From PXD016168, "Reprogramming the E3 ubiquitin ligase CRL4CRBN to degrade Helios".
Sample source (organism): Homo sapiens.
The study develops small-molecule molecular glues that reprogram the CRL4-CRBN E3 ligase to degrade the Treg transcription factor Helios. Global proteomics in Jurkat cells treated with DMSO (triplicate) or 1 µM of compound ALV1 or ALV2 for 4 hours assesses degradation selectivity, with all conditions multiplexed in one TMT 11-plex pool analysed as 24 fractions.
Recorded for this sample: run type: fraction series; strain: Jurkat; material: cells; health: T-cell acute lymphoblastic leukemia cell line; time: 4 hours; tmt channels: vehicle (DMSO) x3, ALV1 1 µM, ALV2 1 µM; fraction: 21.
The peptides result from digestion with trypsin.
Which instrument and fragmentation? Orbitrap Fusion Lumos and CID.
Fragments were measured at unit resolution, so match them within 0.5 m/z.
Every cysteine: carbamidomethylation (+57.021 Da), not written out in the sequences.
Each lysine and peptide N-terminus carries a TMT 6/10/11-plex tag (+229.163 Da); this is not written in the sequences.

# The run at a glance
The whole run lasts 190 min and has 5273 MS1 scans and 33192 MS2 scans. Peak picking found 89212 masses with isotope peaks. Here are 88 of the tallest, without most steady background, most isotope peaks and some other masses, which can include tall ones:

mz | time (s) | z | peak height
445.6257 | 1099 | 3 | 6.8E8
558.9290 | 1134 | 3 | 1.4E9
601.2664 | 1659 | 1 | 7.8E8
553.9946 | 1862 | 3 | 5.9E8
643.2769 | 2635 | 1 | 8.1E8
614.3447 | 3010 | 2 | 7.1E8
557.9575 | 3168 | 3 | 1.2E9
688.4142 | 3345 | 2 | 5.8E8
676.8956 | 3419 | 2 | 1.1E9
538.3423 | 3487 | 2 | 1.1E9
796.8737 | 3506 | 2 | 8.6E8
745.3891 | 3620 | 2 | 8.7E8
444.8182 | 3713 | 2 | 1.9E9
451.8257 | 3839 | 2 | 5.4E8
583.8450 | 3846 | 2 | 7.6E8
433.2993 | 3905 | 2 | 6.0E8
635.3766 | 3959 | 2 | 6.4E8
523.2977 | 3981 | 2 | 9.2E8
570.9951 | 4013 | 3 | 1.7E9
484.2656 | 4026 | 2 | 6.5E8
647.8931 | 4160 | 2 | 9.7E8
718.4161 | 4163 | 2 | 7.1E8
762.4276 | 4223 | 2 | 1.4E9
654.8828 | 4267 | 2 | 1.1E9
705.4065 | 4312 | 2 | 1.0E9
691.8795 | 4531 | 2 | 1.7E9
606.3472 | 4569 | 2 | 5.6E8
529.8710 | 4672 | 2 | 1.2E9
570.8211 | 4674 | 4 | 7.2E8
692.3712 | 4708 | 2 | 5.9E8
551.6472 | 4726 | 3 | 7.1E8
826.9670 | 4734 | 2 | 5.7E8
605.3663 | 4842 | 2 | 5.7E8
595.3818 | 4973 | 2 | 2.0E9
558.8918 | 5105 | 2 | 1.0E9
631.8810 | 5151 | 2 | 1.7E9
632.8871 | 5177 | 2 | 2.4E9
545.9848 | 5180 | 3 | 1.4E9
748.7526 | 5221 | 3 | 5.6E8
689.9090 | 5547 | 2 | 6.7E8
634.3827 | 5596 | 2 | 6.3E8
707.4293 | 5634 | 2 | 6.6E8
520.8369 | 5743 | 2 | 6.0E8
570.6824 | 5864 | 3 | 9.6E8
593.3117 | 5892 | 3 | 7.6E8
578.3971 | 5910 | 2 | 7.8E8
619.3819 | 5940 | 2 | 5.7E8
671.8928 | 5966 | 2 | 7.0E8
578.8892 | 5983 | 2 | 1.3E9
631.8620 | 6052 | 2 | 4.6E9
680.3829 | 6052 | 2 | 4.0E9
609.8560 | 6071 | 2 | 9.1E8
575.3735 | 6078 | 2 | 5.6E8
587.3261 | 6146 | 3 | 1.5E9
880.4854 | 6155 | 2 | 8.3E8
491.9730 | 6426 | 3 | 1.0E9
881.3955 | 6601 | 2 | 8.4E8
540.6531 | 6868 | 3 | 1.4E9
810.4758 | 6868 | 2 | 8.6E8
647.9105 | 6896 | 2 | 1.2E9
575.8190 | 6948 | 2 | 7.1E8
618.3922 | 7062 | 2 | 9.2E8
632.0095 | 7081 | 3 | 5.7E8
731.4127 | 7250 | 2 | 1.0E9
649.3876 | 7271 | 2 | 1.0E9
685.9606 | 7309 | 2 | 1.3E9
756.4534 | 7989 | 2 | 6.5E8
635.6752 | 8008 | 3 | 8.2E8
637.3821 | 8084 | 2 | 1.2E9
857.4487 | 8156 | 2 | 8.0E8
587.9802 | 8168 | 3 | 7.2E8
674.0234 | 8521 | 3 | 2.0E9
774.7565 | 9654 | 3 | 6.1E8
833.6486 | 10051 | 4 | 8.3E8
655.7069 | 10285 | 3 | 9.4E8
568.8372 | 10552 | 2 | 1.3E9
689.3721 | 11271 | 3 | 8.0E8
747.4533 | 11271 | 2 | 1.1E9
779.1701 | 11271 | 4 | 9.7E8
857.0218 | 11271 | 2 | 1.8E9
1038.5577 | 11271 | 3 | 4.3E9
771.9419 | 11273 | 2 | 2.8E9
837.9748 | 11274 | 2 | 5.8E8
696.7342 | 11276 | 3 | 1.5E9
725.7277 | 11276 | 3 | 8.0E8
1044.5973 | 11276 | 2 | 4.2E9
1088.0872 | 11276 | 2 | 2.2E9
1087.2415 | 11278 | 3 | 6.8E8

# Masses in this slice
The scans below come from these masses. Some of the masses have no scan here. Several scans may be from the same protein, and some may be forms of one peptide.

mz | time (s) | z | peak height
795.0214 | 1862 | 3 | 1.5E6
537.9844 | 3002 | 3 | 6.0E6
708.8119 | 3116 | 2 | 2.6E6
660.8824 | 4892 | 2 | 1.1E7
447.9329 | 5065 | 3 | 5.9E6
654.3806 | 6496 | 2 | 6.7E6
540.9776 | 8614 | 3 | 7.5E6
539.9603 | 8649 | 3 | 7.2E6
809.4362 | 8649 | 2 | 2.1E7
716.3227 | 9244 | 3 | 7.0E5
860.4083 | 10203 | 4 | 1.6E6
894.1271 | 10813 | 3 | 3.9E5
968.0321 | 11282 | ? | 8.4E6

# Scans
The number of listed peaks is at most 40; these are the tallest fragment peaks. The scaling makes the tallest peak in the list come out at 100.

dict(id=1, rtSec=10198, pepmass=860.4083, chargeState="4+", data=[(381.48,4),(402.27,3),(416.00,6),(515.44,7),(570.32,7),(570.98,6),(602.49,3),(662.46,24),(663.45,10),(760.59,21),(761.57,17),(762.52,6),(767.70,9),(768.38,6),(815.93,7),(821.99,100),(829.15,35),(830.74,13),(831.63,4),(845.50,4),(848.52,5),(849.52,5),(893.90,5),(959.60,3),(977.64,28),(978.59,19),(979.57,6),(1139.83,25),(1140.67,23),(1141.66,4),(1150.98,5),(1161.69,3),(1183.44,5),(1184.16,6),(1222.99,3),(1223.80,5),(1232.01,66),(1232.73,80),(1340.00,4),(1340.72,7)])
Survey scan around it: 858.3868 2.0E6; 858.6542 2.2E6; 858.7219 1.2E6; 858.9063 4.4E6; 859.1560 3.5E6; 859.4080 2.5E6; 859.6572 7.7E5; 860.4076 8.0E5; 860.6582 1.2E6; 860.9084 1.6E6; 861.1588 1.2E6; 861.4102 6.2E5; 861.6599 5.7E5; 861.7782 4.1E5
Likeliest peptide: GDIFVSEPSPDLEAHEHPLPCDQMFWR - 90%
Assignments:
- b_2, 402.27
- b_3, 515.44
- y_8 2+, 570.32
- b_4, 662.46
- b_4 isotope, 663.45
- b_19 3+, 767.70
- b_6, 848.52
- b_7-H2O, 959.60
- b_7, 977.64
- b_7 isotope, 978.59
- y_18 2+, 1139.83
- b_19 2+, 1150.98
- b_9, 1161.69
- y_19 2+, 1183.44
- y_20 2+, 1232.01
- y_22 2+, 1340.00

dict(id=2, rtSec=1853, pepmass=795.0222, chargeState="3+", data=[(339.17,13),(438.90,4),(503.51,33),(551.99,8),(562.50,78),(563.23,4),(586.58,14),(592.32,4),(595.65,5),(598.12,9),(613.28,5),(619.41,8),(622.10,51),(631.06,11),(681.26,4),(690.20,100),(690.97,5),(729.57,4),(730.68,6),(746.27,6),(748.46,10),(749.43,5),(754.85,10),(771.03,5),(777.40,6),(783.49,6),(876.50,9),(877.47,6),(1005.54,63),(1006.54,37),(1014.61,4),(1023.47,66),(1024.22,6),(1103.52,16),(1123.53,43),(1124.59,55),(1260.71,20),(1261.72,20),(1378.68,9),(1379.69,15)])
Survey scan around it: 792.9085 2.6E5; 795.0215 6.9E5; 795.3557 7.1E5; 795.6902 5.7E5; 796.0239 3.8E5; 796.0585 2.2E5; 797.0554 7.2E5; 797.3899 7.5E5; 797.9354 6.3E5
Likeliest peptide: SSSQEQEPSAPPEAHGPVCC - 90%
Assignments:
- y_2, 339.17
- b_6 2+, 438.90
- b_7 2+, 503.51
- y_10 2+, 562.50
- y_5, 592.32
- y_11 2+, 598.12
- b_4, 619.41
- b_10-H2O 2+, 622.10
- b_10 2+, 631.06
- y_13 2+, 690.20
- b_5, 748.46
- b_5 isotope, 749.43
- b_13-H2O 2+, 783.49
- b_6, 876.50
- b_6 isotope, 877.47
- b_7, 1005.54
- b_7 isotope, 1006.54
- b_18 2+, 1023.47
- y_10, 1123.53
- b_10, 1260.71
- y_13, 1378.68

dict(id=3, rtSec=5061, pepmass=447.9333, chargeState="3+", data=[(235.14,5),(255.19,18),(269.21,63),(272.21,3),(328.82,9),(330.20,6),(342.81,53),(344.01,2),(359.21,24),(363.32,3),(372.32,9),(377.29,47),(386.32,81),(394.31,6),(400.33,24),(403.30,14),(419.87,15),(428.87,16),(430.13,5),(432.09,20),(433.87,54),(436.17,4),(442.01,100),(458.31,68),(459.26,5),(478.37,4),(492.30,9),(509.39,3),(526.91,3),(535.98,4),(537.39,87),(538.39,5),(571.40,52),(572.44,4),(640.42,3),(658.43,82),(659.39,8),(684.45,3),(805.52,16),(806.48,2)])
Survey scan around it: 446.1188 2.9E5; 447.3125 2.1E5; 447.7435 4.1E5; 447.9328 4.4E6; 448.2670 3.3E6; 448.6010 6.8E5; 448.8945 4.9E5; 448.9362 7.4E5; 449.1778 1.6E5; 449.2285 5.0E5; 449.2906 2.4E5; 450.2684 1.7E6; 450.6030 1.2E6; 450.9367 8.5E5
Likeliest peptide: GIHFSIVSPR - 99%
Assignments:
- y_2-NH3, 255.19
- b_3 2+, 269.21
- y_2, 272.21
- y_6 2+, 330.20
- b_4 2+, 342.81
- y_3, 359.21
- a_2, 372.32
- b_5-H2O 2+, 377.29
- b_5 2+, 386.32
- y_7-H2O 2+, 394.31
- b_2, 400.33
- y_7 2+, 403.30
- b_6-H2O 2+, 433.87
- precursor-H2O 3+, 442.01
- y_4, 458.31
- y_4 isotope, 459.26
- b_7 2+, 492.30
- a_3, 509.39
- b_8-H2O 2+, 526.91
- b_8 2+, 535.98
- b_3, 537.39
- b_3 isotope, 538.39
- y_5, 571.40
- y_5 isotope, 572.44
- y_6-H2O, 640.42
- y_6, 658.43
- y_6 isotope, 659.39
- b_4, 684.45
- y_7, 805.52
- y_7 isotope, 806.48

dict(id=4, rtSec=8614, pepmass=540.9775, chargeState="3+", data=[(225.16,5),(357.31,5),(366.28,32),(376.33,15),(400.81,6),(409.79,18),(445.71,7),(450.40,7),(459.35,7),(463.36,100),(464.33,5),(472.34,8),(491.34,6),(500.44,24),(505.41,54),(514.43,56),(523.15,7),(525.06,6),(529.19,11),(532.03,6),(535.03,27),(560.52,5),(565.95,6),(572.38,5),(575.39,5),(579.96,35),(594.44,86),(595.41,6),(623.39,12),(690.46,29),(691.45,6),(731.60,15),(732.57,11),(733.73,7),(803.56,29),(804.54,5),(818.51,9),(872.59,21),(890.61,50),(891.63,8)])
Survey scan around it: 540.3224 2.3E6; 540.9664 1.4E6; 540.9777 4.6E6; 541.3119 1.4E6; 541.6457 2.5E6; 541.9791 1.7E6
Likeliest peptide: LEAFISHMSK - 99%
Assignments:
- y_4 2+, 366.28
- y_1, 376.33
- y_5-H2O 2+, 400.81
- y_5 2+, 409.79
- y_2, 463.36
- y_2 isotope, 464.33
- b_2, 472.34
- b_7-H2O 2+, 505.41
- b_7 2+, 514.43
- precursor-H2O 3+, 535.03
- y_8 2+, 575.39
- b_8 2+, 579.96
- y_3, 594.44
- y_3 isotope, 595.41
- b_9 2+, 623.39
- b_4, 690.46
- b_4 isotope, 691.45
- y_4, 731.60
- b_5, 803.56
- b_5 isotope, 804.54
- y_5, 818.51
- b_6-H2O, 872.59
- b_6, 890.61
- b_6 isotope, 891.63

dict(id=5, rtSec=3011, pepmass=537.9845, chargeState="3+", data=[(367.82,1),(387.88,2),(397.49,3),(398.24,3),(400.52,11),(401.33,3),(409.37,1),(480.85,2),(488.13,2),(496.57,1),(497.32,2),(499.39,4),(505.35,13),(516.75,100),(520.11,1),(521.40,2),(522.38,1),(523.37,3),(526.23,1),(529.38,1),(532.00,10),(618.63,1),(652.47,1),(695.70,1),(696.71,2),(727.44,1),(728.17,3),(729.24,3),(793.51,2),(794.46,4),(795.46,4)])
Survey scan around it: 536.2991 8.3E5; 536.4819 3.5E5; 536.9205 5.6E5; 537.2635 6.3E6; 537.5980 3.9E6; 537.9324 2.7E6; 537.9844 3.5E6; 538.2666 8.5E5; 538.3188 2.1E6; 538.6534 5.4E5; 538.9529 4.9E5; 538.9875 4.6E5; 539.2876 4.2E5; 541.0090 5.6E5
Likeliest peptide: no reliable match

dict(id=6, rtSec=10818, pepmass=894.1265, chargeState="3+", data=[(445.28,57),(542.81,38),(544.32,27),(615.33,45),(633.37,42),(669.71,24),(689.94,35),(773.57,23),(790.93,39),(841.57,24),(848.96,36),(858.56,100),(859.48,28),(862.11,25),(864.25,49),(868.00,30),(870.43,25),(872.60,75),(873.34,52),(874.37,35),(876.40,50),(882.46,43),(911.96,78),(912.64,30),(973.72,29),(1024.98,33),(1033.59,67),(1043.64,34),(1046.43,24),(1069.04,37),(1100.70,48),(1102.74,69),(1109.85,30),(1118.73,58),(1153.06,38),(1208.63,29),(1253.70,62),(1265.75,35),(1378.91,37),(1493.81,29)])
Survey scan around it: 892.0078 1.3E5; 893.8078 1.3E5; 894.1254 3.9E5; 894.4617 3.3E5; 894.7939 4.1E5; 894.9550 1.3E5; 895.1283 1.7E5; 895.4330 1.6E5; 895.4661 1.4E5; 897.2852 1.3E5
Likeliest peptide: LTETVVTEYLN(deam)SGNANEAVNGVR - 95%
Assignments:
- y_4, 445.28
- y_5, 544.32
- y_6, 615.33
- b_5, 773.57
- b_12 2+, 790.93
- y_8-NH3, 841.57
- y_8, 858.56
- y_8 isotope, 859.48
- b_6, 872.60
- b_14 2+, 876.40
- b_15 2+, 911.96
- b_7, 973.72
- b_17 2+, 1033.59
- y_10, 1043.64
- b_18 2+, 1069.04
- y_11, 1100.70
- b_8, 1102.74
- b_19-H2O 2+, 1109.85
- b_19 2+, 1118.73
- b_22 2+, 1253.70
- b_9, 1265.75
- b_10, 1378.91
- b_11, 1493.81

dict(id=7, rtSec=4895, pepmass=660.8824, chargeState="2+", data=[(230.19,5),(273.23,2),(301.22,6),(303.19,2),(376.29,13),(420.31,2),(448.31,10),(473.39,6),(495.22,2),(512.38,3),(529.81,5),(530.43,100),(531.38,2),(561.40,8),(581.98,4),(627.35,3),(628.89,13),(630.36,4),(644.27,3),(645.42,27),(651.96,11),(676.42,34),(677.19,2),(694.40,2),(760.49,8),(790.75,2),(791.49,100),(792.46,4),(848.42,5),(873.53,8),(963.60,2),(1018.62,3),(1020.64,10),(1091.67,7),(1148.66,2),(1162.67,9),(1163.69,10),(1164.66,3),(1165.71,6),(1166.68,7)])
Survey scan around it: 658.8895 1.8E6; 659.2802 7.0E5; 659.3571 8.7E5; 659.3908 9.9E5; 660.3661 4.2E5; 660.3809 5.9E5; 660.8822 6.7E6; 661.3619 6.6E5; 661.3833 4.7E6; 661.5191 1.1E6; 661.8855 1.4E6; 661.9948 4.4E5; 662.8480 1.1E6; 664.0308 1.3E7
Likeliest peptide: AFLDN(deam)GPK - 99%
Assignments:
- a_1, 273.23
- b_1, 301.22
- y_1, 376.29
- a_2, 420.31
- b_2, 448.31
- y_2, 473.39
- y_3-H2O, 512.38
- y_3, 530.43
- y_3 isotope, 531.38
- b_3, 561.40
- y_4-H2O, 627.35
- y_4, 645.42
- precursor-H2O 2+, 651.96
- b_4, 676.42
- y_5, 760.49
- b_5, 791.49
- b_5 isotope, 792.46
- b_6, 848.42
- y_6, 873.53
- y_7, 1020.64

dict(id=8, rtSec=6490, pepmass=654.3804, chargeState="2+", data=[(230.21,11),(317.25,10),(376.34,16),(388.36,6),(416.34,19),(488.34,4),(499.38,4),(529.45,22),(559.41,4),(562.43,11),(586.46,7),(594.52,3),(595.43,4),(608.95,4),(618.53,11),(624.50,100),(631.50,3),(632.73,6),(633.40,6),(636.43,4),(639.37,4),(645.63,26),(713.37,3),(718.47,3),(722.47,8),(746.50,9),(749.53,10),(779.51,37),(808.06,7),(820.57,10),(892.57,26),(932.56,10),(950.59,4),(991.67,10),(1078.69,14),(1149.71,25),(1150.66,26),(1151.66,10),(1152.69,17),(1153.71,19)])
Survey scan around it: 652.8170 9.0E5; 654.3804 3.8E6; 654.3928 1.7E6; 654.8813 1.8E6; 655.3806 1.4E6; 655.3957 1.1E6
Likeliest peptide: SVLGCWK - 99%
Assignments:
- b_1, 317.25
- y_1, 376.34
- a_2, 388.36
- b_2, 416.34
- b_3, 529.45
- y_2, 562.43
- b_4, 586.46
- precursor-H2O 2+, 645.63
- a_5, 718.47
- y_3, 722.47
- b_5, 746.50
- y_4, 779.51
- y_5, 892.57
- b_6, 932.56
- y_6, 991.67

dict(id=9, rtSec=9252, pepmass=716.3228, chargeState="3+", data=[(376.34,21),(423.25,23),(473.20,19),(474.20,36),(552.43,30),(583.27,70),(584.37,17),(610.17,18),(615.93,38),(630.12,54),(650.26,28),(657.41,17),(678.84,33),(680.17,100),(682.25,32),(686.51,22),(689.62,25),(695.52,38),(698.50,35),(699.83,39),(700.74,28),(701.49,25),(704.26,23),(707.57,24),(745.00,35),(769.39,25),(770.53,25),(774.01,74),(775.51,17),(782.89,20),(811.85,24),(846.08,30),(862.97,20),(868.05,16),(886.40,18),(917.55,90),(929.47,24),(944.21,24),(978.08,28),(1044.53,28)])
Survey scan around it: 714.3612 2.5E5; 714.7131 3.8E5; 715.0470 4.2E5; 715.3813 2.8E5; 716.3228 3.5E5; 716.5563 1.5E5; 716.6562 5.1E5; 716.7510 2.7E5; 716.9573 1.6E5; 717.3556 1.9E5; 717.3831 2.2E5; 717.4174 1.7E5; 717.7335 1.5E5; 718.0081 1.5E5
Likeliest peptide: PAADEGFWDCSVCTFR - 99%
Assignments:
- y_3, 423.25
- b_8 2+, 552.43
- y_4, 583.27
- b_9 2+, 610.17
- y_9 2+, 615.93
- y_5, 682.25
- y_6, 769.39
- b_6, 770.53
- b_13 2+, 862.97
- b_7, 917.55
- y_7, 929.47
- b_15-H2O 2+, 978.08
- y_8, 1044.53

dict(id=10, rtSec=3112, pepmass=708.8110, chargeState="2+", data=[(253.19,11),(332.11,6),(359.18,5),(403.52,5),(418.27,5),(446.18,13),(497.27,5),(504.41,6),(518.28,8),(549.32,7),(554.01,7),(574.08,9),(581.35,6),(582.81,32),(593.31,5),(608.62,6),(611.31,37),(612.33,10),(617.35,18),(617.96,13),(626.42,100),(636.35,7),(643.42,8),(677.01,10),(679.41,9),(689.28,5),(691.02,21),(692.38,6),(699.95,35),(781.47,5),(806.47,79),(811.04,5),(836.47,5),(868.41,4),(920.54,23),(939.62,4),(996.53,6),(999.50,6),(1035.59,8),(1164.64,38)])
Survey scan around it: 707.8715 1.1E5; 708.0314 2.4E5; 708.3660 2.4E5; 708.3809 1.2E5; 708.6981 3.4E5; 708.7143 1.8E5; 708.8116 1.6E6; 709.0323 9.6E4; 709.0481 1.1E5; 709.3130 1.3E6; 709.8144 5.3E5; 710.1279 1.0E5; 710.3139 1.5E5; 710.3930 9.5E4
Likeliest peptide: GDM(ox)SAVNDESF - 99%
Assignments:
- y_2, 253.19
- y_4, 497.27
- b_3, 549.32
- y_5-H2O, 593.31
- y_5, 611.31
- y_5 isotope, 612.33
- b_4, 636.35
- a_5, 679.41
- b_5-H2O, 689.28
- y_6-H2O, 692.38
- precursor-H2O 2+, 699.95
- y_7, 781.47
- b_6, 806.47
- y_8, 868.41
- b_7, 920.54
- b_8, 1035.59
- b_9, 1164.64

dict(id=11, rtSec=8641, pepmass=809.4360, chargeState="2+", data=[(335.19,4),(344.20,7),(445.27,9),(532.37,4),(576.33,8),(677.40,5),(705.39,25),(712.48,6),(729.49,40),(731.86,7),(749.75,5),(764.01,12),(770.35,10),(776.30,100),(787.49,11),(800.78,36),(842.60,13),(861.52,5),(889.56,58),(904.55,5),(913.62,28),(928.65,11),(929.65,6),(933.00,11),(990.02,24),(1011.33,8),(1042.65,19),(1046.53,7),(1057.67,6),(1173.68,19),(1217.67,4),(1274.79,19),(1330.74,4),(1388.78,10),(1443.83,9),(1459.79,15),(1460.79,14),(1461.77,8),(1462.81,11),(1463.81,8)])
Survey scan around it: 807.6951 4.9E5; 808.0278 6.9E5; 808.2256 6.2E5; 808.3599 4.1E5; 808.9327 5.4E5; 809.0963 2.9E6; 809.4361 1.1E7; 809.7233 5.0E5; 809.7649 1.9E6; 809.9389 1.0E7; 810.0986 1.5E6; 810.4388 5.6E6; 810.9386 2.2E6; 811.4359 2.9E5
Likeliest peptide: NTMEALPACLLR - 99%
Assignments:
- b_1, 344.20
- b_2, 445.27
- b_3, 576.33
- a_4, 677.40
- b_4, 705.39
- y_6-NH3, 712.48
- y_6, 729.49
- b_5, 776.30
- precursor-H2O 2+, 800.78
- y_7, 842.60
- a_6, 861.52
- b_6, 889.56
- y_8, 913.62
- y_9, 1042.65
- b_8, 1057.67
- y_10, 1173.68
- b_9, 1217.67
- y_11, 1274.79
- b_10, 1330.74
- b_11, 1443.83

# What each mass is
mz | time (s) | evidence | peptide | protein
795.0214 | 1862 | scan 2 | SSSQEQEPSAPPEAHGPVCC | TECPR1
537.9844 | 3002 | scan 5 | not assigned | -
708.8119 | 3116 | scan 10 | GDM(ox)SAVNDESF | RYBP
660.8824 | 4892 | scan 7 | AFLDN(deam)GPK | EIF4G2
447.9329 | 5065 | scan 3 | GIHFSIVSPR | MED25
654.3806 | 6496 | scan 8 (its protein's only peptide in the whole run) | SVLGCWK | ESPL1 (rests on one peptide)
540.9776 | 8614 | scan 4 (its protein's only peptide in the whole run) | LEAFISHMSK | PXYLP1 (rests on one peptide)
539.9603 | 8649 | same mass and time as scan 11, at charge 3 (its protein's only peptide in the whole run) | NTMEALPACLLR | TK1 (rests on one peptide)
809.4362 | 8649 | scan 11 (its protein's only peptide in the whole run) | NTMEALPACLLR | TK1 (rests on one peptide)
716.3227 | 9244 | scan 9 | PAADEGFWDCSVCTFR | RYBP
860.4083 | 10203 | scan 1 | GDIFVSEPSPDLEAHEHPLPCDQMFWR | TECPR1
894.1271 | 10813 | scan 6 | LTETVVTEYLN(deam)SGNANEAVNGVR | EIF4G2
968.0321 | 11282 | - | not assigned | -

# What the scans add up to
- Scans 1 and 2: 2 peptides of Tectonin beta-propeller repeat-containing protein 1 (TECPR1, Q7Z6L1). These scans cover residues 738-764 and 1146-1165 of its 1165 residues.
- Scans 6 and 7: 2 peptides of Eukaryotic translation initiation factor 4 gamma 2 (EIF4G2, P78344). These scans cover residues 314-321 and 547-569 of its 907 residues.
- Scans 9 and 10: 2 peptides of RING1 and YY1-binding protein (RYBP, Q8N488). These scans cover residues 18-33 and 218-228 of its 228 residues.